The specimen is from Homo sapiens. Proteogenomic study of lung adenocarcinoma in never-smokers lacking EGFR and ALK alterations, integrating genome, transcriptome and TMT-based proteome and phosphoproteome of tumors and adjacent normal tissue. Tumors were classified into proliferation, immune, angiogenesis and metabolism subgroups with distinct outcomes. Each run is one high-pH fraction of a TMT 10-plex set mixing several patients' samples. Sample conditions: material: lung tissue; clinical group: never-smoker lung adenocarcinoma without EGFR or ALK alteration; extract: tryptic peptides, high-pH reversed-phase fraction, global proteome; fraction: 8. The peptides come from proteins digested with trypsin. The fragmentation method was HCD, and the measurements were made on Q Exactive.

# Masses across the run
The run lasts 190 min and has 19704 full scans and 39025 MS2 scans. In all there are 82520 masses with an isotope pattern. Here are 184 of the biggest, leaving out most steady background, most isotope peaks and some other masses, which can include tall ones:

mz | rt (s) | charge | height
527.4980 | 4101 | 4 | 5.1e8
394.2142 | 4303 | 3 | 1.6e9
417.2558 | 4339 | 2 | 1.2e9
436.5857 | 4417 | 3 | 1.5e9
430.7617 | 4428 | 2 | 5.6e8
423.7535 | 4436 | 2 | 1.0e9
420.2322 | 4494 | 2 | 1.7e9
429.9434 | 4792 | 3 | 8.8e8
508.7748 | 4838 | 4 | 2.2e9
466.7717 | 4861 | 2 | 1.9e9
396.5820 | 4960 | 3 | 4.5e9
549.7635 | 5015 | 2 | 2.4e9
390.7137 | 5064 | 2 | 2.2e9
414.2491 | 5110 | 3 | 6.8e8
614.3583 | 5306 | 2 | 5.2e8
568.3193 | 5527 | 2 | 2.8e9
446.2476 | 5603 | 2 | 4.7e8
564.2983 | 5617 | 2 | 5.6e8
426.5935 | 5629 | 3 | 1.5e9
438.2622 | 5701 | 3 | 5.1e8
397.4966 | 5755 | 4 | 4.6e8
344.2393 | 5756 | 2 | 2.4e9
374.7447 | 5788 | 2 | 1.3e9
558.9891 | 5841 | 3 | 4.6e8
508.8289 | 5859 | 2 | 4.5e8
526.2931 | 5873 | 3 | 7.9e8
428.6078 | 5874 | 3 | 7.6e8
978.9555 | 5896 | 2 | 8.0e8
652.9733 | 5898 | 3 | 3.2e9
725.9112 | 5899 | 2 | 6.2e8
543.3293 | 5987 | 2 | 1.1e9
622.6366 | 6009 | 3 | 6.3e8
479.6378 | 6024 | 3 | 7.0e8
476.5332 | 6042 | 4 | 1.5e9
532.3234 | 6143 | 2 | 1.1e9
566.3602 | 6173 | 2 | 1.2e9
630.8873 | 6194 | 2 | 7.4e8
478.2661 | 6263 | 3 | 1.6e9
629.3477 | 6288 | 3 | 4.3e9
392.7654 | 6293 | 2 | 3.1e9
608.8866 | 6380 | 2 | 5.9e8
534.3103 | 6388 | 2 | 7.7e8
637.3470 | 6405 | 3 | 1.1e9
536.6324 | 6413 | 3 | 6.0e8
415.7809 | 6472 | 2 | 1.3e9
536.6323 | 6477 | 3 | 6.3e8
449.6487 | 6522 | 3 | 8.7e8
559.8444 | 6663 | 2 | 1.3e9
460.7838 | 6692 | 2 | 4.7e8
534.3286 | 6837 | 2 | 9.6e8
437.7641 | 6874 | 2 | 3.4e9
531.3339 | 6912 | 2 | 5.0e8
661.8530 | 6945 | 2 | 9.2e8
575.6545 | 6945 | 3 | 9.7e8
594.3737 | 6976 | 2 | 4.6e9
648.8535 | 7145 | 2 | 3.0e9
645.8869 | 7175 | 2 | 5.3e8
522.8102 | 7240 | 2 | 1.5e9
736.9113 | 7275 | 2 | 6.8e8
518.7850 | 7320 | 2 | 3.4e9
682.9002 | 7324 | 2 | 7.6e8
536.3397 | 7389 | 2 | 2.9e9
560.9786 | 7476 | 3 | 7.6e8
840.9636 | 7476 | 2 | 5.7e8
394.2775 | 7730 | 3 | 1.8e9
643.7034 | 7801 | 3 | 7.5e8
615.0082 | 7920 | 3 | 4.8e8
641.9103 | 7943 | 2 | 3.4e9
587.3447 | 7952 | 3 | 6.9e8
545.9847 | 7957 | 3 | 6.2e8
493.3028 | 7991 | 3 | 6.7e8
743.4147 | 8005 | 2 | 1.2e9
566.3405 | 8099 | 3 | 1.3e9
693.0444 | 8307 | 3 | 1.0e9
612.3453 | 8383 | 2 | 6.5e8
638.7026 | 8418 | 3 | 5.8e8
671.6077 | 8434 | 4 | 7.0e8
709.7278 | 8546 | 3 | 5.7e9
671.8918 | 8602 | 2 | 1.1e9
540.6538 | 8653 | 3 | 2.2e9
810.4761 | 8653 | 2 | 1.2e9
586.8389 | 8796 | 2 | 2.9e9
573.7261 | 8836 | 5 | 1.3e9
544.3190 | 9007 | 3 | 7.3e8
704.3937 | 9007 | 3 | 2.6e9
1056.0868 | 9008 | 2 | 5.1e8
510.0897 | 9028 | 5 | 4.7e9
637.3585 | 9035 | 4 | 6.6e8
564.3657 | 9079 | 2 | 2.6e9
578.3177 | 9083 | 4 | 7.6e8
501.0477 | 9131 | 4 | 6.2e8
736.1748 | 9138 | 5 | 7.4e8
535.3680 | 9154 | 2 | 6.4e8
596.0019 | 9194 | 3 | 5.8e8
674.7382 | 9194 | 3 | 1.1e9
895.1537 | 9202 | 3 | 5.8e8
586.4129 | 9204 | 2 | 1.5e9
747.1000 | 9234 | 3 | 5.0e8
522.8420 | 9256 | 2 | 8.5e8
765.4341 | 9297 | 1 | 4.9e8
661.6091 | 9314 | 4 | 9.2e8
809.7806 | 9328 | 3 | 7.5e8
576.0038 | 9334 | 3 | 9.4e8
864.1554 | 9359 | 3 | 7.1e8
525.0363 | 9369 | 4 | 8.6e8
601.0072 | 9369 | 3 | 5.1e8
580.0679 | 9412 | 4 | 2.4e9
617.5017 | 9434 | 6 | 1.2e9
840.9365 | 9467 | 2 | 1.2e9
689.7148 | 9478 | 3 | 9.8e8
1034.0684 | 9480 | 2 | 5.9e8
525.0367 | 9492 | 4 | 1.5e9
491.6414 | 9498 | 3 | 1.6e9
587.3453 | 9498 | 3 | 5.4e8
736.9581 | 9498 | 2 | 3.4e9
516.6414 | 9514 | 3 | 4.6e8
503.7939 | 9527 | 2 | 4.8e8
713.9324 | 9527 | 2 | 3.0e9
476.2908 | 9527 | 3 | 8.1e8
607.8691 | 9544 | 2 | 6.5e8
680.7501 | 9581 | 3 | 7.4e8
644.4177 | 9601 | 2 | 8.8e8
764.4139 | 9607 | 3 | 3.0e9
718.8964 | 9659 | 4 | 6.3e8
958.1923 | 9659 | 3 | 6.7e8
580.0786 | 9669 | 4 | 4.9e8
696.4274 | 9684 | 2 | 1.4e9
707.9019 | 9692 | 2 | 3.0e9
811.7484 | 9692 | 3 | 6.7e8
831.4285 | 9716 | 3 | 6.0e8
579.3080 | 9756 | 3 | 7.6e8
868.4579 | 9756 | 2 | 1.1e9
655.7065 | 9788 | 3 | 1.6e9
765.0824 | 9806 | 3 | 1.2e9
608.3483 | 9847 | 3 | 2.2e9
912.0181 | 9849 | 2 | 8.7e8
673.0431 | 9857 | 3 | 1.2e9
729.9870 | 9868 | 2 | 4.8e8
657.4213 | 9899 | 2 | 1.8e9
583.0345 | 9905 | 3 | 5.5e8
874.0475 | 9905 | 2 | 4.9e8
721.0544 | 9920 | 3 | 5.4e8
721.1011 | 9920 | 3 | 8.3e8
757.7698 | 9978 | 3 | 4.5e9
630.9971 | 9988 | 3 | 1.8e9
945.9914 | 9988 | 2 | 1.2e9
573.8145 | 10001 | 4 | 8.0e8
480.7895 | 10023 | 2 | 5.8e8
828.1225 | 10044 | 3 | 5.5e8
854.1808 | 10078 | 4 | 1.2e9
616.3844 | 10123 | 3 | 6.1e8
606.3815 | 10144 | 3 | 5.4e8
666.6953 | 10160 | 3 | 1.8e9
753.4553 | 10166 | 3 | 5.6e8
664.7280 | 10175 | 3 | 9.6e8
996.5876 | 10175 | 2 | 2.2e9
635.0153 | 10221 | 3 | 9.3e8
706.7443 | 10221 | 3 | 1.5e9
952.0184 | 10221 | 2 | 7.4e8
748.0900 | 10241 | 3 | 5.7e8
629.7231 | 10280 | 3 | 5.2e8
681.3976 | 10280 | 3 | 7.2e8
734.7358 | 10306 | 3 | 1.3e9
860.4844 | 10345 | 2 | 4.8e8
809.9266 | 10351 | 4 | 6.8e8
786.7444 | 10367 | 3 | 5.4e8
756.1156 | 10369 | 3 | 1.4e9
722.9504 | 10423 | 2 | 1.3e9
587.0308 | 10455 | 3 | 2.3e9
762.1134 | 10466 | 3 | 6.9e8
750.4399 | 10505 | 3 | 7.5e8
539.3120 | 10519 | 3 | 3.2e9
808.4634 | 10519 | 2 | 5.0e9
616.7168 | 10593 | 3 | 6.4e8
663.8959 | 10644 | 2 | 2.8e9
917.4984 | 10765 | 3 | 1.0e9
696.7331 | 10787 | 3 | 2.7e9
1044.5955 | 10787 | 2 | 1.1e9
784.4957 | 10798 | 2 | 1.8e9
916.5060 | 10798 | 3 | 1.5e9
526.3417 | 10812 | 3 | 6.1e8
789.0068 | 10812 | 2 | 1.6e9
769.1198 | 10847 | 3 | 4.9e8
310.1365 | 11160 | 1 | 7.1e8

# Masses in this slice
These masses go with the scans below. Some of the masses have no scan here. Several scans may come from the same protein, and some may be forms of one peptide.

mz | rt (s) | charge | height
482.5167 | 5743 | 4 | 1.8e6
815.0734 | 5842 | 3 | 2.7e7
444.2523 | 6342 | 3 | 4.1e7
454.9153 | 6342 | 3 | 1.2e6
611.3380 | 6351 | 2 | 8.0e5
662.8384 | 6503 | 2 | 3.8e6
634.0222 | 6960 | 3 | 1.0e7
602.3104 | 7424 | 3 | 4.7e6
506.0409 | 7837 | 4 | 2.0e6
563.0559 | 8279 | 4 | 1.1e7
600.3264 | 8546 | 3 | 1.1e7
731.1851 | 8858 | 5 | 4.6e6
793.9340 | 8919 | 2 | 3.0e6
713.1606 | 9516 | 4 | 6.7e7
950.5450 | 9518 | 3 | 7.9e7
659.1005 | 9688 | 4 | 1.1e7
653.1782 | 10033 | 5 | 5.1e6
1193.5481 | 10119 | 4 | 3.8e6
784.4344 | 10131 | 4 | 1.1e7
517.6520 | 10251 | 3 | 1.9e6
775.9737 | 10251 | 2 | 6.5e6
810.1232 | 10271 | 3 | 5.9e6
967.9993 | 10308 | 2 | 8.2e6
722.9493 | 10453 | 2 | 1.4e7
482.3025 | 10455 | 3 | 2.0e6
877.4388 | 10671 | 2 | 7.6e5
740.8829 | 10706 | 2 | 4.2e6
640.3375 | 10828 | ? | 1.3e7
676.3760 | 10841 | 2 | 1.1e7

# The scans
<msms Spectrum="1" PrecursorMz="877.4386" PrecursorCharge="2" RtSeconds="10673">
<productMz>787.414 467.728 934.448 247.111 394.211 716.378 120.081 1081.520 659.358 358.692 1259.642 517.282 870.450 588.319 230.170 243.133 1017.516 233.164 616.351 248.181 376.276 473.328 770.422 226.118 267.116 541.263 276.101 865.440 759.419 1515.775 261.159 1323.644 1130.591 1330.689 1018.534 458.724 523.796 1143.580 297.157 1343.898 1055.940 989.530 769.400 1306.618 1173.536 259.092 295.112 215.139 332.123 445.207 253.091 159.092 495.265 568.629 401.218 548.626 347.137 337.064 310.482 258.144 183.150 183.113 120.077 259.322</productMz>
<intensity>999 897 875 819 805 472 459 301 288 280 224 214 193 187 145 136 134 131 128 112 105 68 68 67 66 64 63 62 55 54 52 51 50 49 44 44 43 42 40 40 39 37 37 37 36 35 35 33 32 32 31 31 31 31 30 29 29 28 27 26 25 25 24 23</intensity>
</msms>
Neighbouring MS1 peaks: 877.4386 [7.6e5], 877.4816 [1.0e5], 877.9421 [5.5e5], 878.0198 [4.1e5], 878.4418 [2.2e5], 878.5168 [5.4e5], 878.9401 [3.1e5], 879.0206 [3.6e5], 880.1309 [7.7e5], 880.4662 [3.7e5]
Putative peptide: (+229.16)-GTEAAGAM(+15.99)FLEAIPM, 0.99
Protein: Alpha-1-antitrypsin (SERPINA1, P01009)
Fragment matches:
y2+	247.111
b3+	517.282
b4+	588.319
b5+	659.358
b6+	716.378
b7+	787.414
b8+	934.448
b9+	1081.520
b11+	1323.644
b7-H2O+	769.400
b8-CH4SO+	870.450
b9-CH4SO+	1017.516
b11-CH4SO+	1259.642
b12-CH4SO+	1330.689
a7+	759.419
LE-CO internal	215.139
FL-CO internal	233.164
LE internal	243.133
FL internal	261.159
M(+15.99)F-CO internal	267.116
GAM(+15.99) internal	276.101
M(+15.99)F internal	295.112
AGAM(+15.99) internal	347.137
immonium F	120.081
intact tag	230.170

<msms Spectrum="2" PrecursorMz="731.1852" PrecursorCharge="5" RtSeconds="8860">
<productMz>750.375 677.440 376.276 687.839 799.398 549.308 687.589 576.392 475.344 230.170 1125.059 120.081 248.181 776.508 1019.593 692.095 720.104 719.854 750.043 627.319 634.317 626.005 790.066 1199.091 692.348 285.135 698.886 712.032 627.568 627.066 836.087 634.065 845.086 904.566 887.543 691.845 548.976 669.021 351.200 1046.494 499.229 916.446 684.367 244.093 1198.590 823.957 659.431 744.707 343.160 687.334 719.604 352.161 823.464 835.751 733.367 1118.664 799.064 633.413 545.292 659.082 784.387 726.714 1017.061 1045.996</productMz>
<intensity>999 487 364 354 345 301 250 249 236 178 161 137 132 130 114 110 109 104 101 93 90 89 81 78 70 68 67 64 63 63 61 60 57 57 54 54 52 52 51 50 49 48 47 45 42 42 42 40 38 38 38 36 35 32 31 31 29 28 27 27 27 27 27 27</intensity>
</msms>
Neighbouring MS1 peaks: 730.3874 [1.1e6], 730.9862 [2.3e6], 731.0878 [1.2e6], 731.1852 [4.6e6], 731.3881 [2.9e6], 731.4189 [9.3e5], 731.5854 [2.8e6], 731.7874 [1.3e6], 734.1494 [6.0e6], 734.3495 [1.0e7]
Putative peptide: (+229.16)-WERPFEVK(+229.16)DTEEEDFHVDQVTTVK(+229.16) picked at isotope +1, 0.99
Protein: Alpha-1-antitrypsin (SERPINA1, P01009)
Fragment matches:
y1+	376.276
y2+	475.344
y3+	576.392
y4+	677.440
y5+	776.508
y6+	904.566
y7+	1019.593
y8+	1118.664
b2+	545.292
b3++	351.200
b9++	823.464
b9+++	549.308
b11+++	626.005
b12+++	669.021
b13+++	712.032
b14++	1125.059
b14+++	750.375
b15++	1198.590
b15+++	799.398
b16+++	845.086
b18+++	916.446
y4-H2O+	659.431
y6-NH3+	887.543
b3-NH3+	684.367
DQ internal	244.093
FH internal	285.135
VDQ internal	343.160
HVD internal	352.161
DFHV internal	499.229
immonium F	120.081
intact tag	230.170
b15++ isotope	1199.091

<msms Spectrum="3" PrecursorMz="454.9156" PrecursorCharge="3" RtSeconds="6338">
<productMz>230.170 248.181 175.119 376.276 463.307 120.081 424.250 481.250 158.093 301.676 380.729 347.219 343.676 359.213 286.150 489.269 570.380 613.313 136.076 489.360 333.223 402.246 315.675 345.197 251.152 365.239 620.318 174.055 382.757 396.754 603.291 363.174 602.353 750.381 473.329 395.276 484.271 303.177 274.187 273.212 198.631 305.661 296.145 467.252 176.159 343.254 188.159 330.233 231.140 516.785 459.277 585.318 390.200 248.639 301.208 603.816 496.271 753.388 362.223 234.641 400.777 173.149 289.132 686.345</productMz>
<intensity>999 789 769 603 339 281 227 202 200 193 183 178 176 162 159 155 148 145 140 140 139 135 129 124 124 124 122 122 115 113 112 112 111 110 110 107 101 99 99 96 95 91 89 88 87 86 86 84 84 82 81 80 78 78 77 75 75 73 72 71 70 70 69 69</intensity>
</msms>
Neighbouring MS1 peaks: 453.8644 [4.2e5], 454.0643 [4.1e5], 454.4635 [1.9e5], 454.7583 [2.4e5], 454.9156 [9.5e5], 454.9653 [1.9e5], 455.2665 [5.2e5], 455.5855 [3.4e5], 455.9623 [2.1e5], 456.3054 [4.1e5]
Putative peptide: (+229.16)-DRELW(+31.99)VQR, 0.90
Protein: Ubiquitin-fold modifier-conjugating enzyme 1 (UFC1, Q9Y3C8)
Fragment matches:
y1+	175.119
y2+	303.177
y3+	402.246
y4+	620.318
b1+	345.197
b2++	251.152
b3++	315.675
b5++	481.250
y1-NH3+	158.093
y2-NH3+	286.150
y4-NH3+	603.291
b2-NH3+	484.271
b3-NH3+	613.313
intact tag	230.170

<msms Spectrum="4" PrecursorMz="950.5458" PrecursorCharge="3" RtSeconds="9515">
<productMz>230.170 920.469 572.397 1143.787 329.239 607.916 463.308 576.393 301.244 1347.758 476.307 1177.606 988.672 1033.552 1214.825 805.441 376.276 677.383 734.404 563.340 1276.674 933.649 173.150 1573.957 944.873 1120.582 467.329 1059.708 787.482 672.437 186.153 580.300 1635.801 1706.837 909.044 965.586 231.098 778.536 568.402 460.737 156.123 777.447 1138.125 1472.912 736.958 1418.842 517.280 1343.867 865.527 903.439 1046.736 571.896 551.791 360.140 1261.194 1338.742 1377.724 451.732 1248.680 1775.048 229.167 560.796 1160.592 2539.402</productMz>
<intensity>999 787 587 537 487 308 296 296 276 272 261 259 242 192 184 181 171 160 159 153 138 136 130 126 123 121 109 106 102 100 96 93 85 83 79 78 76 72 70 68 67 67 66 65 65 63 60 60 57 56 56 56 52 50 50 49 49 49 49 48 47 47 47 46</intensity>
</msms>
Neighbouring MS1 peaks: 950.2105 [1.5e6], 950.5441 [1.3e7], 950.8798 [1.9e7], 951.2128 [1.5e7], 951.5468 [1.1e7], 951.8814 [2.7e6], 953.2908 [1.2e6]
Putative peptide: (+229.16)-VFSNGADLSGVTEEAPLK(+229.16)LSK(+229.16), 0.99
Protein: Alpha-1-antitrypsin (SERPINA1, P01009)
Fragment matches:
y1+	376.276
y2+	463.308
y3+	576.393
y4+	933.649
y4++	467.329
y5+	1046.736
y6+	1143.787
y6++	572.397
y7+	1214.825
y7++	607.916
y8+	1343.867
y8++	672.437
y9+	1472.912
y9++	736.958
y10+	1573.957
y10++	787.482
y12++	865.527
y13++	909.044
y14++	965.586
y20++	1261.194
b1+	329.239
b2+	476.307
b3+	563.340
b4+	677.383
b5+	734.404
b6+	805.441
b7+	920.469
b8+	1033.552
b9+	1120.582
b10+	1177.606
b11+	1276.674
b12+	1377.724
b14+	1635.801
b15+	1706.837
b7-NH3+	903.439
a1+	301.244
a6+	777.447
a11+	1248.680
parent-NH3+++	944.873
TE internal	231.098
TEE internal	360.140
PLK(+229.16) internal	568.402
intact tag	230.170

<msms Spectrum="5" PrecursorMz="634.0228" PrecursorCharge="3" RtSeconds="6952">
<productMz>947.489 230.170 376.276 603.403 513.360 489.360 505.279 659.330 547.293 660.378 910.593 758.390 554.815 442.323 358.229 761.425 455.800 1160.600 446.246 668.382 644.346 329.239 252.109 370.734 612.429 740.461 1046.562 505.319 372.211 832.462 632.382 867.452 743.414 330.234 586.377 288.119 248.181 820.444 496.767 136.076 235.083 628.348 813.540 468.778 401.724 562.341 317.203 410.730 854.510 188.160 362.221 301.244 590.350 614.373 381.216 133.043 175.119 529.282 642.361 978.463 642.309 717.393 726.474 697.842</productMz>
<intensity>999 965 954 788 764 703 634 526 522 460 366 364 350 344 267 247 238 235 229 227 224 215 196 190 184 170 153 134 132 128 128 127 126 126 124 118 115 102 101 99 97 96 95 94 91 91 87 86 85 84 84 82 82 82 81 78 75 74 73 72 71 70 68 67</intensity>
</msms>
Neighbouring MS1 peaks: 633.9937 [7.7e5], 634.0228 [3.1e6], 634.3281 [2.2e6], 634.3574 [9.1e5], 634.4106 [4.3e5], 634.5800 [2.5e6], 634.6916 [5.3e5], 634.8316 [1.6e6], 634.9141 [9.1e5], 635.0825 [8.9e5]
Putative peptide: (+229.16)-SETITADVNHNLK(+229.16), 0.99
Protein: UDP-N-acetylhexosamine pyrophosphorylase (UAP1, Q16222)
Fragment matches:
y1+	376.276
y2+	489.360
y3+	603.403
y4+	740.461
y4++	370.734
y5+	854.510
b1+	317.203
b2+	446.246
b3+	547.293
b4+	660.378
b5+	761.425
b6+	832.462
b7+	947.489
b8+	1046.562
b9+	1160.600
y3-NH3+	586.377
y4-NH3++	362.221
y6-NH3++	468.778
y10-H2O++	668.382
b3-H2O+	529.282
b4-H2O+	642.361
b5-H2O+	743.414
b11-NH3++	697.842
a4+	632.382
parent-NH3+++	628.348
NH internal	252.109
TAD internal	288.119
intact tag	230.170

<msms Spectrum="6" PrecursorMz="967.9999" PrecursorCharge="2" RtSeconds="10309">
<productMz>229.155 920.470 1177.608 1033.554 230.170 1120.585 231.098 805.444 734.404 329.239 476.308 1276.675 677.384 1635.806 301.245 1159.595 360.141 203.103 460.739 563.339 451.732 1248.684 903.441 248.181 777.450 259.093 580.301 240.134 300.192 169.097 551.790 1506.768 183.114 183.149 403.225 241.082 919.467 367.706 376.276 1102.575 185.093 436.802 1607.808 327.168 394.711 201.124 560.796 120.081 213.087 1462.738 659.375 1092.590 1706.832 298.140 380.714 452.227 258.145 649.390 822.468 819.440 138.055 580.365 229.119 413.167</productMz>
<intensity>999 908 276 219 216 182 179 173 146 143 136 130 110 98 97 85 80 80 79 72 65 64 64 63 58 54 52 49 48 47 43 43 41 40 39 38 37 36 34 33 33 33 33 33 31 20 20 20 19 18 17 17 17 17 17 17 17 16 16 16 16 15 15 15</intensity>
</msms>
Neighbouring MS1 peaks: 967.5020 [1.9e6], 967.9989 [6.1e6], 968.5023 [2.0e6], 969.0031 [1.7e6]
Relative to scan 4, this peptide measures about 914.63 Da lighter. Recurring here: that scan's b6+, b7+, b8+, b9+, b10+, b11+, b14+ and b15+. Shifted by that mass: scan 4's y6+ to 229.155 (y2+ here), y7+ to 300.192 (y3+ here).
Putative peptide: (+229.16)-VFSNGADLSGVTEEAPL, 0.99
Protein: Alpha-1-antitrypsin (SERPINA1, P01009)
Fragment matches:
y2+	229.155
y3+	300.192
b1+	329.239
b2+	476.308
b3+	563.339
b4+	677.384
b5+	734.404
b6+	805.444
b7+	920.470
b8+	1033.554
b9+	1120.585
b10+	1177.608
b11+	1276.675
b13+	1506.768
b14+	1635.806
b15+	1706.832
b4-H2O+	659.375
b7-NH3+	903.441
b9-H2O+	1102.575
b10-H2O+	1159.595
a1+	301.245
a4+	649.390
a6+	777.450
a9+	1092.590
a11+	1248.684
a14+	1607.808
AP internal	169.097
LS-H2O internal	183.114
LS internal	201.124
TE-CO internal	203.103
TE-H2O internal	213.087
DL internal	229.119
TE internal	231.098
LSG-H2O internal	240.134
EE-H2O internal	241.082
LSG internal	258.145
EE internal	259.093
EAP internal	298.140
TEE internal	360.141
immonium F	120.081
intact tag	230.170

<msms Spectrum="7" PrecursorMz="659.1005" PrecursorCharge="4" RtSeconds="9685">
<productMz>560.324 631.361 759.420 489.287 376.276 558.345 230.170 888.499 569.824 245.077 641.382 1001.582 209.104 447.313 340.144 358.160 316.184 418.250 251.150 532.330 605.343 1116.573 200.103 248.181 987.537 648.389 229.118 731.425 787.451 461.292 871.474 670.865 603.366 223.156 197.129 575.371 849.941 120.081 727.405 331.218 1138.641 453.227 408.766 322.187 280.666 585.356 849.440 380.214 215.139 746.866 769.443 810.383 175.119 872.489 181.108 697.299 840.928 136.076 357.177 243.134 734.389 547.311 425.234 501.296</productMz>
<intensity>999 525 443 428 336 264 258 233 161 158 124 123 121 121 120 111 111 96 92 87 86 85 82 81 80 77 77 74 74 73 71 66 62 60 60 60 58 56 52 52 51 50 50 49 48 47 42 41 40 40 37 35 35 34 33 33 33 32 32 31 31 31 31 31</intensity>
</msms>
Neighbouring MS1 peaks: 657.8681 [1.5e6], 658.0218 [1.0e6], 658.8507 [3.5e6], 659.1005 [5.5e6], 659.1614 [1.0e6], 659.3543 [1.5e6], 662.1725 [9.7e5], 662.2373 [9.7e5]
Putative peptide: (+229.16)-TSAAAQLDELM(+15.99)AHLTEMQAK(+229.16), 0.80; alternatively (+229.16)-TSAAAQLDELMAHLTEM(+15.99)QAK(+229.16), 0.15
Too few site-determining ions to place the modification firmly.
Protein: Leupaxin (LPXN, O60711)
Fragment matches for the first candidate:
y1+	376.276
y2+	447.313
y3+	575.371
b1+	331.218
b2+	418.250
b3+	489.287
b4+	560.324
b5+	631.361
b6+	759.420
b8+	987.537
b9+	1116.573
b14++	849.440
y3-NH3+	558.345
b14-NH3++	840.928
a3+	461.292
a4+	532.330
a5+	603.366
a6+	731.425
AH-CO internal	181.108
LT-H2O internal	197.129
AQ internal	200.103
AH internal	209.104
LT internal	215.139
HL-CO internal	223.156
LD internal	229.118
EL internal	243.134
DE internal	245.077
HL internal	251.150
AHL internal	322.187
QLD internal	357.177
LDE internal	358.160
intact tag	230.170
b14++ isotope	849.941

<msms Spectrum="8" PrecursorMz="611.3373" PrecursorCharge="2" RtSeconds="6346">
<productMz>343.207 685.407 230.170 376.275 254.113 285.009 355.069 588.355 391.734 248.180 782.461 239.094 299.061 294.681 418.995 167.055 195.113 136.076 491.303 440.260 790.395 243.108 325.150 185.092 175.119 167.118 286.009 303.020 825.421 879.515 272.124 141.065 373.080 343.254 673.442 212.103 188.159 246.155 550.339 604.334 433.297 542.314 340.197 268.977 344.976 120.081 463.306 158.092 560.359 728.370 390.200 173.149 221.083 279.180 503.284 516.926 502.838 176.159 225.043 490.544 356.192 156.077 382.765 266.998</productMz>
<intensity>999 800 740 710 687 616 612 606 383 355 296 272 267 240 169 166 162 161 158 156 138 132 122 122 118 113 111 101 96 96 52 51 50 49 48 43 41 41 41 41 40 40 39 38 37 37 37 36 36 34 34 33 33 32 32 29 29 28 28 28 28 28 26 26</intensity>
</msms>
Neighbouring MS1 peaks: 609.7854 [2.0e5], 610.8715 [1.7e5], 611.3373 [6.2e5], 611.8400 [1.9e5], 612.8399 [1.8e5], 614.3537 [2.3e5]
Putative peptide: (+42.01)-AASAPPPPDK(+229.16), 0.99
Protein: Pygopus homolog 2 (PYGO2, Q9BRQ0)
Fragment matches:
y1+	376.275
y2+	491.303
y3+	588.355
y4+	685.407
y5+	782.461
y5++	391.734
y6+	879.515
y6++	440.260
b2+	185.092
b3+	272.124
b3-H2O+	254.113
b4-H2O+	325.150
intact tag	230.170

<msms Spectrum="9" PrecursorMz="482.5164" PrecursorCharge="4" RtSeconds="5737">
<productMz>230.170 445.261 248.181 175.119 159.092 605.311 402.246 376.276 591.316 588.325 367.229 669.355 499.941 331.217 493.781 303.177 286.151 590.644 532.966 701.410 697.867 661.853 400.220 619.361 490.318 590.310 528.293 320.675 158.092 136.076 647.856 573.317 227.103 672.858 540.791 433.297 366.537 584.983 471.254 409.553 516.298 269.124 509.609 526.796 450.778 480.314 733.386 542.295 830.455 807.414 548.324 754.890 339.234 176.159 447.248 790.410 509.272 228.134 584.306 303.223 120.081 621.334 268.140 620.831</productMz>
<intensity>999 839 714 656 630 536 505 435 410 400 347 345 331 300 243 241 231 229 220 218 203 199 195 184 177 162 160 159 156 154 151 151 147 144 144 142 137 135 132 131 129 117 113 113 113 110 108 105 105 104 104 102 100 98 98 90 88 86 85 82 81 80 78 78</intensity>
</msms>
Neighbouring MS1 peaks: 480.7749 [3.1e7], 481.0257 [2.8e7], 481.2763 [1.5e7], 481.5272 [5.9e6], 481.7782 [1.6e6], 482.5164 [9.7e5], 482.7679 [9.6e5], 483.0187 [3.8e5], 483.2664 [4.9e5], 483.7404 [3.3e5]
Against scan 3, the neutral mass is about 564.31 Da heavier. Shared peaks include that scan's y1+, y2+ and y3+.
Putative peptide: (+229.16)-TNAGPRDRELWVQR, 0.99
Protein: Ubiquitin-fold modifier-conjugating enzyme 1 (UFC1, Q9Y3C8)
Fragment matches:
y1+	175.119
y2+	303.177
y3+	402.246
y4+	588.325
y5+	701.410
y6+	830.455
y7++	493.781
b1+	331.217
b2+	445.261
b3+	516.298
b4+	573.317
b7++	471.254
b8+++	366.537
b9+++	409.553
b10+++	447.248
b11+++	509.272
b12+++	542.295
b13+++	584.983
y1-NH3+	158.092
y2-NH3+	286.151
y9-NH3++	620.831
y10-NH3++	669.355
y11-NH3++	697.867
y12-NH3++	733.386
y13-NH3++	790.410
b8-NH3++	540.791
b9-NH3++	605.311
b10-NH3++	661.853
b11-NH3++	754.890
a1+	303.223
VQ internal	228.134
immonium W	159.092
intact tag	230.170
b11+++ isotope	509.609
y9-NH3++ isotope	621.334

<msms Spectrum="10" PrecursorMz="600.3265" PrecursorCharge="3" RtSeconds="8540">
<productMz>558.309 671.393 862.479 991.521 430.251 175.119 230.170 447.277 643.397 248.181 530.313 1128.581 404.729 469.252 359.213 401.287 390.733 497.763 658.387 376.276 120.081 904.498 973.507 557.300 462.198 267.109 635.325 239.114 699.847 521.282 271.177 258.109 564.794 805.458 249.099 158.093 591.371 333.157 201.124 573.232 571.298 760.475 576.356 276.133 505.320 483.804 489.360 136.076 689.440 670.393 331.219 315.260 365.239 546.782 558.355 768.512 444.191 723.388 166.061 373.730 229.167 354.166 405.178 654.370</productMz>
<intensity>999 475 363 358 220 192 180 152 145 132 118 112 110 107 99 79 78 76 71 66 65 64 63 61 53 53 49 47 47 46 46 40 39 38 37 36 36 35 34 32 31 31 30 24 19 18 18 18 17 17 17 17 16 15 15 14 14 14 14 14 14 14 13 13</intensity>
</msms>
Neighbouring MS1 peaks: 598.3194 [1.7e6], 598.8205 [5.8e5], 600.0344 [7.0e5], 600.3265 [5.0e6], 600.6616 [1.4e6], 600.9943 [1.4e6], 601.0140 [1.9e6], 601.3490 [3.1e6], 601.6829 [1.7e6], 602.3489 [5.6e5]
Putative peptide: (+229.16)-EAQIHEGFQELLR, 0.99
Protein: Alpha-1-antitrypsin (SERPINA1, P01009)
Fragment matches:
y1+	175.119
y3+	401.287
y5+	658.387
y6+	805.458
y7+	862.479
y8+	991.521
y9+	1128.581
y9++	564.794
b1+	359.213
b2+	430.251
b3+	558.309
b4+	671.393
b5++	404.729
b6++	469.252
b7++	497.763
b8++	571.298
b9++	635.325
b10++	699.847
y1-NH3+	158.093
y2-NH3+	271.177
y8-H2O+	973.507
b4-NH3+	654.370
a1+	331.219
a3+	530.313
a4+	643.397
HE-CO internal	239.114
HE-H2O internal	249.099
QE internal	258.109
HE internal	267.109
FQ internal	276.133
GFQ internal	333.157
FQE internal	405.178
EGFQ internal	462.198
immonium F	120.081
intact tag	230.170

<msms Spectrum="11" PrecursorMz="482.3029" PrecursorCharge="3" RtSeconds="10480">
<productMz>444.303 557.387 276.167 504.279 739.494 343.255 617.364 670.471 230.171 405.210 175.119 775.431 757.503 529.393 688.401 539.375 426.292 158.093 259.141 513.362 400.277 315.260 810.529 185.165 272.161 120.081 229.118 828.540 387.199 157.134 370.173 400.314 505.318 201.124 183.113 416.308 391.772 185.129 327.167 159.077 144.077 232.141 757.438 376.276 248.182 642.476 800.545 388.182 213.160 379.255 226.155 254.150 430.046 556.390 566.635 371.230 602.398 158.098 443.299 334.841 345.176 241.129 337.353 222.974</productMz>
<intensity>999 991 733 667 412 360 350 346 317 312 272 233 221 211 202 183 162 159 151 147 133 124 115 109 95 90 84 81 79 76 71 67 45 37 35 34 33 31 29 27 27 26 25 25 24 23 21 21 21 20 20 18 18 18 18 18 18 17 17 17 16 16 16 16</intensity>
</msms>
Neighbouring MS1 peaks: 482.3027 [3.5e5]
Putative peptide: (+229.16)-ITLLSALVETR, 0.99
Protein: Alpha-1-antichymotrypsin (SERPINA3, P01011)
Fragment matches:
y1+	175.119
y2+	276.167
y3+	405.210
y4+	504.279
y5+	617.364
y6+	688.401
y7+	775.431
b1+	343.255
b2+	444.303
b3+	557.387
b4+	670.471
b5+	757.503
b6+	828.540
y1-NH3+	158.093
y2-NH3+	259.141
y3-H2O+	387.199
y3-NH3+	388.182
b2-H2O+	426.292
b3-H2O+	539.375
b5-H2O+	739.494
b6-H2O+	810.529
a1+	315.260
a2+	416.308
a3+	529.393
a4+	642.476
a6+	800.545
AL-CO internal	157.134
SA internal	159.077
LS-H2O internal	183.113
AL internal	185.129
LV-CO internal	185.165
LS internal	201.124
LV internal	213.160
VE internal	229.118
LSA-H2O internal	254.150
LSA internal	272.161
SALV internal	371.230
intact tag	230.171

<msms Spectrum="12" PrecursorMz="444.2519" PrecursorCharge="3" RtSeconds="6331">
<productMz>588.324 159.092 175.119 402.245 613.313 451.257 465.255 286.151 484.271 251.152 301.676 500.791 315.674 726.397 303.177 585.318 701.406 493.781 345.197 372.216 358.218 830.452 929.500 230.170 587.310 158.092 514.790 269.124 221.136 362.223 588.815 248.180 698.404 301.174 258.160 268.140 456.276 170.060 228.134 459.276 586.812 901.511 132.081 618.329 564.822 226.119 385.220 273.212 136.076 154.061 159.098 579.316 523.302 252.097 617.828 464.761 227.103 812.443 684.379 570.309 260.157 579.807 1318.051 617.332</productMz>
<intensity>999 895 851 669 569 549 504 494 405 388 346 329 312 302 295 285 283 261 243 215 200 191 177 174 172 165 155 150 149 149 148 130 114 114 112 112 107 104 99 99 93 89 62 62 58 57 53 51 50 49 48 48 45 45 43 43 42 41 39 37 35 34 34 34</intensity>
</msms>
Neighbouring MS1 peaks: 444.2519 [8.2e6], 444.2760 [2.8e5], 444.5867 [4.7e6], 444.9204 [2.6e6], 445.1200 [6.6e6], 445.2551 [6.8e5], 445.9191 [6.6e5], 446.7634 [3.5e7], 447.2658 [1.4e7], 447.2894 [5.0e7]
Relative to scan 3, the neutral mass is about 31.99 Da lighter. Recurring here: scan 3's b1+, b2++, b3++, y1+, y2+ and y3+. Moved by the same mass, divided by the ion's charge: that scan's b5++ to 465.255, y4+ to 588.324.
Putative peptide: (+229.16)-DRELWVQR, 0.99
Protein: Ubiquitin-fold modifier-conjugating enzyme 1 (UFC1, Q9Y3C8)
Fragment matches:
y1+	175.119
y2+	303.177
y3+	402.245
y4+	588.324
y5+	701.406
y6+	830.452
y7++	493.781
b1+	345.197
b2++	251.152
b3++	315.674
b4++	372.216
b5+	929.500
b5++	465.255
b6++	514.790
y1-NH3+	158.092
y2-NH3+	286.151
y3-NH3+	385.220
y5-NH3+	684.379
y6-H2O+	812.443
b2-NH3+	484.271
b3-NH3+	613.313
b4-NH3+	726.397
b7-NH3++	570.309
a5+	901.511
VQ internal	228.134
RELW internal	585.318
immonium W	159.092
intact tag	230.170
y1-NH3+ isotope	159.098

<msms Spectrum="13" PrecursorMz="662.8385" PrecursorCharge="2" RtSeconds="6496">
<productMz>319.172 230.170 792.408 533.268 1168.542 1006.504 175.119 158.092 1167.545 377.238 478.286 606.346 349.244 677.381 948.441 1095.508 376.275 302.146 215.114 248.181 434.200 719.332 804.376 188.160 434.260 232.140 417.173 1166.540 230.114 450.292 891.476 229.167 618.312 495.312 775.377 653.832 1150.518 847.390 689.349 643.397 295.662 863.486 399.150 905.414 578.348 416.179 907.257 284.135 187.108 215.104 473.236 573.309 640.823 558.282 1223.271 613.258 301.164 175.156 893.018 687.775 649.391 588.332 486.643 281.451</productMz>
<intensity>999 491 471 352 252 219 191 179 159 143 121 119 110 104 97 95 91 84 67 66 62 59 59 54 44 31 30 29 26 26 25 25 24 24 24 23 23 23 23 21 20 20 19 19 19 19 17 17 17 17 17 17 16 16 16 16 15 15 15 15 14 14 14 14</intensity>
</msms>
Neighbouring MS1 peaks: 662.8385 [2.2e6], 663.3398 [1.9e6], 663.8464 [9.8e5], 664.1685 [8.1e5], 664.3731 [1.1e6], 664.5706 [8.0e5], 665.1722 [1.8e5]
Putative peptide: (+229.16)-FTQADVDSGR, 0.99
Protein: Chondroitin sulfate proteoglycan 4 (CSPG4, Q6UVK1)
Fragment matches:
y1+	175.119
y2+	232.140
y3+	319.172
y4+	434.200
y5+	533.268
y7+	719.332
y8+	847.390
y9+	948.441
b1+	377.238
b2+	478.286
b3+	606.346
b4+	677.381
b5+	792.408
b6+	891.476
b7+	1006.504
y1-NH3+	158.092
y2-NH3+	215.114
y3-H2O+	301.164
y3-NH3+	302.146
y4-NH3+	417.173
b3-H2O+	588.332
b5-NH3+	775.377
a1+	349.244
a2+	450.292
a3+	578.348
a4+	649.391
a6+	863.486
parent-H2O++	653.832
DV-CO internal	187.108
DV internal	215.104
TQ internal	230.114
TQAD internal	416.179
intact tag	230.170

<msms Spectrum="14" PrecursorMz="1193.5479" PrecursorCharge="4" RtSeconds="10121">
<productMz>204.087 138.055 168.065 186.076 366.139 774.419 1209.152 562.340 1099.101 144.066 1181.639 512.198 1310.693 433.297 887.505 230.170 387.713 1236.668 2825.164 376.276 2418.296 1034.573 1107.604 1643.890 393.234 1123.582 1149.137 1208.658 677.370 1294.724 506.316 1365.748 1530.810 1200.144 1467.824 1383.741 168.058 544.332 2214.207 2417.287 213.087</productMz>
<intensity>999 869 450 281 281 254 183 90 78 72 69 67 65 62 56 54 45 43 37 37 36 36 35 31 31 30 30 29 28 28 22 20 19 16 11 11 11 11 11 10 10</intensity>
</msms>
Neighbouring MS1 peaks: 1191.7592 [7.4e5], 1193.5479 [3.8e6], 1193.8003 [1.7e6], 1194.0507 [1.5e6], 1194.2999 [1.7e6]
Putative peptide: (+229.16)-YLGNATAIFFLPDEGK(+229.16), glycosylated (about 2556 Da of glycan, composition uncertain), taking the precursor as the M+1 isotope peak, 0.90
Protein: Alpha-1-antitrypsin (SERPINA1, P01009)
Fragment matches:
y1+	376.276
y2+	433.297
y3+	562.340
y5+	774.419
y5++	387.713
y6+	887.505
y7+	1034.573
y8+	1181.639
y9+	1294.724
y10+	1365.748
b1+	393.234
b2+	506.316
y3-H2O+	544.332
b10-NH3+	1310.693
ox HexNAc fragment	138.055
ox HexNAc fragment	144.066
ox HexNAc-2H2O	168.065
ox HexNAc-H2O	186.076
ox HexNAc	204.087
ox HexHexNAc	366.139
Y0++	1107.604
Y1++	1209.152
Y0+	2214.207
Y1+	2417.287
PD internal	213.087
intact tag	230.170

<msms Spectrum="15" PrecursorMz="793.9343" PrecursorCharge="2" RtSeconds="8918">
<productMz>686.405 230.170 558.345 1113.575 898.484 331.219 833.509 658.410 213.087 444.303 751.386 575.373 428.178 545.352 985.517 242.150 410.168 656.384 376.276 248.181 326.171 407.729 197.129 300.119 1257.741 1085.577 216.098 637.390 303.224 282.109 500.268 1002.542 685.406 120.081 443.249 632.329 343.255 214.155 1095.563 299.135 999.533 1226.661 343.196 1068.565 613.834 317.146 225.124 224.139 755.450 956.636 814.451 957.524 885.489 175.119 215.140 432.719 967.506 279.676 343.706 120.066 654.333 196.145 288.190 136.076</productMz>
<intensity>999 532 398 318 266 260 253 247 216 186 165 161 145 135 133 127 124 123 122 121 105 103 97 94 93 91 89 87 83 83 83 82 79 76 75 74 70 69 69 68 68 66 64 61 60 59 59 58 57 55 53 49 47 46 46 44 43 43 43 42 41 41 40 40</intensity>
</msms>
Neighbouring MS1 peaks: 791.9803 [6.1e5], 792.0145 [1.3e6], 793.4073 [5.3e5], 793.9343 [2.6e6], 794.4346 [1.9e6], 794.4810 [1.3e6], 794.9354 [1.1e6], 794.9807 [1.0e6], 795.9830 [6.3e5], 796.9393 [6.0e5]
Putative peptide: (+229.16)-TLNQPDSQLQLT, 0.99
Protein: Alpha-1-antitrypsin (SERPINA1, P01009)
Fragment matches:
y1+	120.066
b1+	331.219
b2+	444.303
b3+	558.345
b4+	686.405
b6+	898.484
b7+	985.517
b8+	1113.575
b9+	1226.661
y2-H2O+	215.140
y3-H2O+	343.196
b7-H2O+	967.506
b8-H2O+	1095.563
a1+	303.224
a4+	658.410
a7+	957.524
a8+	1085.577
PDS-H2O internal	282.109
PDS internal	300.119
QPDS internal	428.178
intact tag	230.170

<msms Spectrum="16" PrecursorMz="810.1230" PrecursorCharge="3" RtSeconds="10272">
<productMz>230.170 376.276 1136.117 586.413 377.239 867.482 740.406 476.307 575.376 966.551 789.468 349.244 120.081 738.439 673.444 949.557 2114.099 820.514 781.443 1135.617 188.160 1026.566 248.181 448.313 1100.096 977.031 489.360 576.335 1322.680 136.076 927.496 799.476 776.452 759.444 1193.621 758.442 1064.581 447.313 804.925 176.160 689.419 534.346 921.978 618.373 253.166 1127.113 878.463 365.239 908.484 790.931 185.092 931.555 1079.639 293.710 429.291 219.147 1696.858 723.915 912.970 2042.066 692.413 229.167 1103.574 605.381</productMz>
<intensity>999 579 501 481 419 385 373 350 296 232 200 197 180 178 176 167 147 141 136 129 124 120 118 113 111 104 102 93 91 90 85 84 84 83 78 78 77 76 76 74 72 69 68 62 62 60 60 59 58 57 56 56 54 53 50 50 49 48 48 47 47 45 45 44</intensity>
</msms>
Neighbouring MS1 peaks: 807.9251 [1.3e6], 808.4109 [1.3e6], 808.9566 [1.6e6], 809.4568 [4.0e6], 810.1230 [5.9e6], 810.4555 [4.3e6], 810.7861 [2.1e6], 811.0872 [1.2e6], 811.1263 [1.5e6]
Putative peptide: (+229.16)-FVVYEVLREDEFSPLK(+229.16), 0.99
Protein: UDP-N-acetylhexosamine pyrophosphorylase (UAP1, Q16222)
Fragment matches:
y1+	376.276
y2+	489.360
y3+	586.413
y3++	293.710
y4+	673.444
y5+	820.514
y6+	949.557
y7+	1064.581
y8+	1193.621
y11++	781.443
y13++	927.496
y14++	977.031
y15++	1026.566
b1+	377.239
b2+	476.307
b3+	575.376
b4+	738.439
b5+	867.482
b6+	966.551
b7+	1079.639
b8++	618.373
b10++	740.406
b11++	804.925
b12++	878.463
b13++	921.978
b13-H2O++	912.970
a1+	349.244
a2+	448.313
SP internal	185.092
immonium F	120.081
immonium Y	136.076
intact tag	230.170

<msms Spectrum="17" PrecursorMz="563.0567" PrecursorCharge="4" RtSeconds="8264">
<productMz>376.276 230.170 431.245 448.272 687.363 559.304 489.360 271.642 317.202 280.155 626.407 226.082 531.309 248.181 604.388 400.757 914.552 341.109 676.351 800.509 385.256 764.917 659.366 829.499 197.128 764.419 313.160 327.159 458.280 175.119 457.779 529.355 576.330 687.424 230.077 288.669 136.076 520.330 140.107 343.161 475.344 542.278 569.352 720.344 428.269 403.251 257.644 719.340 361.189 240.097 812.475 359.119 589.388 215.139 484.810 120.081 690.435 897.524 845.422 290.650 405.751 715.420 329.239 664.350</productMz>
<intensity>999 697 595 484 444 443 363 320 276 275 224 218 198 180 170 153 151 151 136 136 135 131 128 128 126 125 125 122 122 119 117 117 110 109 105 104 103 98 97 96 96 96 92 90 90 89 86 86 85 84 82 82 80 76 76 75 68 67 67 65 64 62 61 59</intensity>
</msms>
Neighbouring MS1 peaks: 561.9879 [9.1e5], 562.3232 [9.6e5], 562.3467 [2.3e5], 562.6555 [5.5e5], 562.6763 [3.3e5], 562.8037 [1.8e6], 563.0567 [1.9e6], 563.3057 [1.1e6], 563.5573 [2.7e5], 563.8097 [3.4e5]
Putative peptide: (+229.16)-SNQQLENDLNLM(+15.99)DIK(+229.16), 0.50; alternatively (+229.16)-SNQQLEQDLNIMDIK(+229.16) picked at isotope +2, 0.10
The fragments do not clearly separate these candidates.
Protein: Ras GTPase-activating-like protein IQGAP1 (IQGAP1, P46940), if the peptide is right
Fragment matches for the first candidate:
y1+	376.276
y2+	489.360
y3+	604.388
b1+	317.202
b2+	431.245
b3+	559.304
b4+	687.363
y4-CH4SO+	687.424
y5-CH4SO+	800.509
y6-CH4SO+	914.552
b3-NH3+	542.278
a2+	403.251
a3+	531.309
a4+	659.366
END-H2O internal	341.109
NDL internal	343.161
END internal	359.119
intact tag	230.170

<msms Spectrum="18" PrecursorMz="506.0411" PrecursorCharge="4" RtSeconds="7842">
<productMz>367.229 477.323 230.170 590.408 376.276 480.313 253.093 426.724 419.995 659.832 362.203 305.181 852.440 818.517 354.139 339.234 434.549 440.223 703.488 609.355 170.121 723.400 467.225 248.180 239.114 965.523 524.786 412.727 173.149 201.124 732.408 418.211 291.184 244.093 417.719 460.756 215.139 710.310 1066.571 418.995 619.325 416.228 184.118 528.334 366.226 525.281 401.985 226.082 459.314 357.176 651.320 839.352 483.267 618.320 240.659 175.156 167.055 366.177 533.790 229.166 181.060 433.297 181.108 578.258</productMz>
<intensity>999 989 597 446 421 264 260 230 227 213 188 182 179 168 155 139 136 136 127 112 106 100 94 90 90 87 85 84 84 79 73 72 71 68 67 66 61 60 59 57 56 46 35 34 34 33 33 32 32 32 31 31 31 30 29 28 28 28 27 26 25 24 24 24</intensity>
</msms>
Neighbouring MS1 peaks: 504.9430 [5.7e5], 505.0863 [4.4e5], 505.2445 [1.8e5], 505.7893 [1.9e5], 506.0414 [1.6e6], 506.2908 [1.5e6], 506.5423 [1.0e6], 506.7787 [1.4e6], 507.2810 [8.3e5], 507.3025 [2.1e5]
Putative peptide: (+229.16)-HLENELTHDIITK(+229.16), 0.99
Protein: Alpha-1-antitrypsin (SERPINA1, P01009)
Fragment matches:
y1+	376.276
y2+	477.323
y3+	590.408
y4+	703.488
y5+	818.517
b1+	367.229
b1++	184.118
b2+	480.313
b2++	240.659
b3+	609.355
b3++	305.181
b4+	723.400
b4++	362.203
b5+	852.440
b5++	426.724
b6+	965.523
b6++	483.267
b7+	1066.571
b7++	533.790
b9++	659.832
b9+++	440.223
y2-H2O+	459.314
b5-H2O++	417.719
b5-NH3++	418.211
b7-H2O++	524.786
b7-NH3++	525.281
b9-NH3++	651.320
a1+	339.234
LT internal	215.139
EN-H2O internal	226.082
TH internal	239.114
EN internal	244.093
HD internal	253.093
THD internal	354.139
LEN internal	357.176
HDI internal	366.177
LTHD internal	467.225
intact tag	230.170

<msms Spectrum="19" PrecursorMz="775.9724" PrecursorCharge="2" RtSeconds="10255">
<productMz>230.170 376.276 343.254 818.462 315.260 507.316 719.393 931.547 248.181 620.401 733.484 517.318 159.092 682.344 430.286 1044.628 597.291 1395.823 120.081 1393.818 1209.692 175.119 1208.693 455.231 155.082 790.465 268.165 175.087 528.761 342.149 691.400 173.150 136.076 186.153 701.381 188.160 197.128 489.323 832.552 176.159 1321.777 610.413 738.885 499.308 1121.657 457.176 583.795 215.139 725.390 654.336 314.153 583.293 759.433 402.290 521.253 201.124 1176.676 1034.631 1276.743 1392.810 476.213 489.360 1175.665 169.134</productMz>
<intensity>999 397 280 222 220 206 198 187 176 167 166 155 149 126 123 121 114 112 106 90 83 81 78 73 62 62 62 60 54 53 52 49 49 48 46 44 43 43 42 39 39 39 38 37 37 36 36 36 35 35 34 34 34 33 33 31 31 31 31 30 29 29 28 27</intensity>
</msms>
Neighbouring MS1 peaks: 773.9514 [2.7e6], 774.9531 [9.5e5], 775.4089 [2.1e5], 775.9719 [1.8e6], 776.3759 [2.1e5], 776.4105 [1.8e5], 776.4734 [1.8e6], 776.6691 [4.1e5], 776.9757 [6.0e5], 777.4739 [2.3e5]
Putative peptide: (+229.16)-LSSW(+15.99)VLLMK(+229.16), 0.90
Protein: Alpha-1-antitrypsin (SERPINA1, P01009)
Fragment matches:
y1+	376.276
y2+	507.316
y3+	620.401
y4+	733.484
y5+	832.552
y6+	1034.631
y7+	1121.657
y8+	1208.693
b1+	343.254
b2+	430.286
b3+	517.318
b4+	719.393
b5+	818.462
b6+	931.547
b7+	1044.628
b8+	1175.665
b3-H2O+	499.308
b4-H2O+	701.381
a1+	315.260
a2+	402.290
a3+	489.323
a4+	691.400
a5+	790.465
SSW(+15.99)V internal	476.213
immonium W	159.092
intact tag	230.170
b8+ isotope	1176.676
y8+ isotope	1209.692

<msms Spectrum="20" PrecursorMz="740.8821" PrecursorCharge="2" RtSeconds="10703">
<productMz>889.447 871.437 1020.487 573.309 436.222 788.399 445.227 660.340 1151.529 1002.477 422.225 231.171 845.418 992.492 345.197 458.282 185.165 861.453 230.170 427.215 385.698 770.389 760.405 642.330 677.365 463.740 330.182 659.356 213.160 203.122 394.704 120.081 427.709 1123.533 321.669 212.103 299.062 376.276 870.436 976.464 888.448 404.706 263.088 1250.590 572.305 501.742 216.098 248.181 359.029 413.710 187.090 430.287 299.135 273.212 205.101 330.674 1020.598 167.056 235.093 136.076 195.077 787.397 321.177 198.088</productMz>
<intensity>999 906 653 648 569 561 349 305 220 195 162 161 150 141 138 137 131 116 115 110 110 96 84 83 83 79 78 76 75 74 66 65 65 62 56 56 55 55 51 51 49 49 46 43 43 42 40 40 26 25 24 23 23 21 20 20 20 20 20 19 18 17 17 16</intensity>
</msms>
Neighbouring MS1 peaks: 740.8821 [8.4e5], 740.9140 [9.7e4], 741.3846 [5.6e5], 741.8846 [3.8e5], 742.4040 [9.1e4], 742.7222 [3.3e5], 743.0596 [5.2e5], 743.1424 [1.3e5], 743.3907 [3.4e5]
Putative peptide: (+229.16)-DLDSQTMMVLV, 0.99
Protein: Alpha-1-antichymotrypsin (SERPINA3, P01011)
Fragment matches:
y2+	231.171
b1+	345.197
b2+	458.282
b3+	573.309
b4+	660.340
b5+	788.399
b6+	889.447
b7+	1020.487
b8+	1151.529
b9+	1250.590
y2-H2O+	213.160
b4-H2O+	642.330
b5-H2O+	770.389
b6-H2O+	871.437
b7-H2O+	1002.477
a2+	430.287
a5+	760.405
a6+	861.453
a7+	992.492
a8+	1123.533
SQ-H2O internal	198.088
SQ internal	216.098
MM-CO internal	235.093
MM internal	263.088
intact tag	230.170

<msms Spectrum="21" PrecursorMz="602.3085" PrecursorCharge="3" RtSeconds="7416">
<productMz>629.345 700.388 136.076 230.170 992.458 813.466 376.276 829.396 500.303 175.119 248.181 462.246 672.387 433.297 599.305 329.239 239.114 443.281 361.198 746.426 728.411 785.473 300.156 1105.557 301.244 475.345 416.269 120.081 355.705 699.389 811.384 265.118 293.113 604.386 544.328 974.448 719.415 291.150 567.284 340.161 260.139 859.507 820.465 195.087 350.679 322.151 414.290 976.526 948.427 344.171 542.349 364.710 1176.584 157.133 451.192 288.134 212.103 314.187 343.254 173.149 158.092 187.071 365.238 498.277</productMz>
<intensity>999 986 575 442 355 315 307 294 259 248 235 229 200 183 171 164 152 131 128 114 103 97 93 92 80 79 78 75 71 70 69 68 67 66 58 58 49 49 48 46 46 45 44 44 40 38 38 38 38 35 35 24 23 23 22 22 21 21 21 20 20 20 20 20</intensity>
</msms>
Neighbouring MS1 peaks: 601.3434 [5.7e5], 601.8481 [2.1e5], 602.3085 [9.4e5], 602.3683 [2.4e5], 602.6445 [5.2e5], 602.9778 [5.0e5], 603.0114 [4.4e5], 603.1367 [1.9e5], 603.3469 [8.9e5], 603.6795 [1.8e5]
Putative peptide: (+229.16)-VNGEAIYETHTWR, 0.99
Protein: Plasma alpha-L-fucosidase (FUCA2, Q9BTY2)
Fragment matches:
y1+	175.119
y2+	361.198
y3+	462.246
y4+	599.305
y4++	300.156
y5++	350.679
y6+	829.396
y7+	992.458
y9+	1176.584
b1+	329.239
b2+	443.281
b3+	500.303
b4+	629.345
b5+	700.388
b6+	813.466
b7+	976.526
y1-NH3+	158.092
y2-NH3+	344.171
y4-H2O++	291.150
y6-H2O+	811.384
y7-H2O+	974.448
a1+	301.244
a5+	672.387
a6+	785.473
GE internal	187.071
TH internal	239.114
TW-CO internal	260.139
YE-CO internal	265.118
TW internal	288.134
YE internal	293.113
THT-H2O internal	322.151
THT internal	340.161
immonium Y	136.076
intact tag	230.170
Apparently also in the isolation window: (+229.16)-SVQTTLQTDEVK(+229.16) (3+, m/z 603.01): y1+ 376.276, b2+ 416.269, y2+ 475.345, b3+ 544.328, y3+ 604.386, y4+ 719.415, b5+ 746.426, y5+ 820.465, b6+ 859.507

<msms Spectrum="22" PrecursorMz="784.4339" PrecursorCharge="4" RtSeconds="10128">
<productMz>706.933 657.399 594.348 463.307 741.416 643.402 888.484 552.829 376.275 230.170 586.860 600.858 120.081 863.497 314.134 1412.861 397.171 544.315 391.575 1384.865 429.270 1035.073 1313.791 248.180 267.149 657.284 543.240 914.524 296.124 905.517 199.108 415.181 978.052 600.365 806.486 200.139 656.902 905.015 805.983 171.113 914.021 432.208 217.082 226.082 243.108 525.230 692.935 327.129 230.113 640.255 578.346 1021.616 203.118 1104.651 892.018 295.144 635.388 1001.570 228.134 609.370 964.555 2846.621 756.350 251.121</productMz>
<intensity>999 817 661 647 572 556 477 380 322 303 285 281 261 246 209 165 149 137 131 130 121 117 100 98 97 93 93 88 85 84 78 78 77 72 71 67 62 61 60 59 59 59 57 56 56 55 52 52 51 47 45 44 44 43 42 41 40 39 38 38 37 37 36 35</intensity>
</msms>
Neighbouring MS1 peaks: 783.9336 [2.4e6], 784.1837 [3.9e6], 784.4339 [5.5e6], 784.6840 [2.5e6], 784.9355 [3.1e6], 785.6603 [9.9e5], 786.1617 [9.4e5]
Putative peptide: (+229.16)-FNRPFLM(+15.99)IIVPTDTQNIFFMSK(+229.16) picked at isotope +1, 0.75; alternatively (+229.16)-FNRP(+15.99)FLMIIVPTDTQNIFFMSK(+229.16) picked at isotope +1, 0.05; alternatively (+229.16)-FNRPFLMIIVP(+15.99)TDTQNIFFMSK(+229.16) picked at isotope +1, 0.05
Too few site-determining ions to place the modification firmly.
Protein: Alpha-1-antichymotrypsin (SERPINA3, P01011)
Fragment matches for the first candidate:
y1+	376.275
y2+	463.307
y3+	594.348
y4+	741.416
y5+	888.484
y6+	1001.570
b9-CH4SO+	1313.791
b10-CH4SO+	1412.861
PTD-H2O internal	296.124
PTD internal	314.134
PTDT internal	415.181
PTDTQ internal	543.240
PTDTQN internal	657.284
immonium F	120.081
intact tag	230.170

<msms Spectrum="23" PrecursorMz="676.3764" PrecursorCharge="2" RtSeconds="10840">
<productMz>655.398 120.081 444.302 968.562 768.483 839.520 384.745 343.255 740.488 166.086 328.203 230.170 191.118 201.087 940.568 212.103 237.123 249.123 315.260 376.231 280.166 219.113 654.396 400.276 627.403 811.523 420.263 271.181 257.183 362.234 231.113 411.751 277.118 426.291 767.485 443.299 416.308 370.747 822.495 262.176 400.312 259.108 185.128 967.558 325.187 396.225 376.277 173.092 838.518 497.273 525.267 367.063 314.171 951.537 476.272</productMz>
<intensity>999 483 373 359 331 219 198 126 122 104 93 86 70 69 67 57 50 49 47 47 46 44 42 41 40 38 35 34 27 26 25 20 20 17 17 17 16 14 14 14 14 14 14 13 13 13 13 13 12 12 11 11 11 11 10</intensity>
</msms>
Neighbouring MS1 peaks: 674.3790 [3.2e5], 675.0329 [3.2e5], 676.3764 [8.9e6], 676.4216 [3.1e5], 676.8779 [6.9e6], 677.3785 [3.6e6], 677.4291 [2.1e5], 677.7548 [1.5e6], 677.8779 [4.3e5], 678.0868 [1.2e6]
Putative peptide: (+229.16)-ITPNLAEFAF, 0.99
Protein: Alpha-1-antitrypsin (SERPINA1, P01009)
Fragment matches:
y1+	166.086
y2+	237.123
b1+	343.255
b2+	444.302
b4+	655.398
b5+	768.483
b6+	839.520
b7+	968.562
y2-H2O+	219.113
b2-H2O+	426.291
b6-NH3+	822.495
b7-NH3+	951.537
a1+	315.260
a2+	416.308
a4+	627.403
a5+	740.488
a6+	811.523
a7+	940.568
AE-CO internal	173.092
LA internal	185.128
AE internal	201.087
PN internal	212.103
EF-CO internal	249.123
EF-H2O internal	259.108
EF internal	277.118
LAE internal	314.171
PNL internal	325.187
PNLA internal	396.225
PNLAE internal	525.267
immonium F	120.081
intact tag	230.170

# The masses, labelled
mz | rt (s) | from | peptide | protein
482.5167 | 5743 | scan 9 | (+229.16)-TNAGPRDRELWVQR | UFC1
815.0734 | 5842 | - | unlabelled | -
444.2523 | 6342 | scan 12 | (+229.16)-DRELWVQR | UFC1
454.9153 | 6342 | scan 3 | (+229.16)-DRELW(+31.99)VQR | UFC1
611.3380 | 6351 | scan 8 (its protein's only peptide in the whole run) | (+42.01)-AASAPPPPDK(+229.16) | PYGO2 (rests on one peptide)
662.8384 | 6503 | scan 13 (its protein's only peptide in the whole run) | (+229.16)-FTQADVDSGR | CSPG4 (rests on one peptide)
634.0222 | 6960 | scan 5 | (+229.16)-SETITADVNHNLK(+229.16) | UAP1
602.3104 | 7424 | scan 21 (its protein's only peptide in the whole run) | (+229.16)-VNGEAIYETHTWR | FUCA2 (rests on one peptide)
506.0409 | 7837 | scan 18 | (+229.16)-HLENELTHDIITK(+229.16) | SERPINA1
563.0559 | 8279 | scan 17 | (+229.16)-SNQQLENDLNLM(+15.99)DIK(+229.16) (uncertain) | IQGAP1, if the peptide is right
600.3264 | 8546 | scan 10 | (+229.16)-EAQIHEGFQELLR | SERPINA1
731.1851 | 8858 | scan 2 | (+229.16)-WERPFEVK(+229.16)DTEEEDFHVDQVTTVK(+229.16) picked at isotope +1 | SERPINA1
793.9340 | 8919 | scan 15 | (+229.16)-TLNQPDSQLQLT | SERPINA1
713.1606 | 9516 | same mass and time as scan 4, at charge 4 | (+229.16)-VFSNGADLSGVTEEAPLK(+229.16)LSK(+229.16) | SERPINA1
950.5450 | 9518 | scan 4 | (+229.16)-VFSNGADLSGVTEEAPLK(+229.16)LSK(+229.16) | SERPINA1
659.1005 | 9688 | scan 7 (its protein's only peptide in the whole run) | (+229.16)-TSAAAQLDELM(+15.99)AHLTEMQAK(+229.16) (site uncertain) | LPXN (rests on one peptide)
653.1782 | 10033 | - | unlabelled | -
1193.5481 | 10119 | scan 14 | (+229.16)-YLGNATAIFFLPDEGK(+229.16) with an N-glycan of about 2556 Da, composition not settled, taking the precursor as the M+1 isotope peak | SERPINA1
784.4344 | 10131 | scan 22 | (+229.16)-FNRPFLM(+15.99)IIVPTDTQNIFFMSK(+229.16) picked at isotope +1 (site uncertain) | SERPINA3
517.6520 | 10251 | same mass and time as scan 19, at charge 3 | (+229.16)-LSSW(+15.99)VLLMK(+229.16) | SERPINA1
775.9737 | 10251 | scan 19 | (+229.16)-LSSW(+15.99)VLLMK(+229.16) | SERPINA1
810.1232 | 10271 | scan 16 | (+229.16)-FVVYEVLREDEFSPLK(+229.16) | UAP1
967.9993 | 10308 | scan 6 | (+229.16)-VFSNGADLSGVTEEAPL | SERPINA1
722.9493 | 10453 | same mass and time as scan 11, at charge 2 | (+229.16)-ITLLSALVETR | SERPINA3
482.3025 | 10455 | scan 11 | (+229.16)-ITLLSALVETR | SERPINA3
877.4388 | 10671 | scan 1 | (+229.16)-GTEAAGAM(+15.99)FLEAIPM | SERPINA1
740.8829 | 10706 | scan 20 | (+229.16)-DLDSQTMMVLV | SERPINA3
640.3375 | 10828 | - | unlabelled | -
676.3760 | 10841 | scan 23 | (+229.16)-ITPNLAEFAF | SERPINA1

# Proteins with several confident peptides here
- Scans 1, 2, 4, 6, 10, 14, 15, 18, 19 and 23: 10 peptides of Alpha-1-antitrypsin (SERPINA1, P01009). These scans cover residues 50-59, 113-137, 218-241, 259-283, 286-298, 335-355 and 368-382 of its 418 residues.
- Scans 3, 9 and 12: 2 peptides of Ubiquitin-fold modifier-conjugating enzyme 1 (UFC1, Q9Y3C8). These scans cover residues 18-31 of its 167 residues.
- Scans 5 and 16: 2 peptides of UDP-N-acetylhexosamine pyrophosphorylase (UAP1, Q16222). These scans cover residues 392-407 and 460-472 of its 522 residues.
- Scans 11, 20 and 22: 3 peptides of Alpha-1-antichymotrypsin (SERPINA3, P01011). These scans cover residues 198-208, 380-390 and 395-416 of its 423 residues.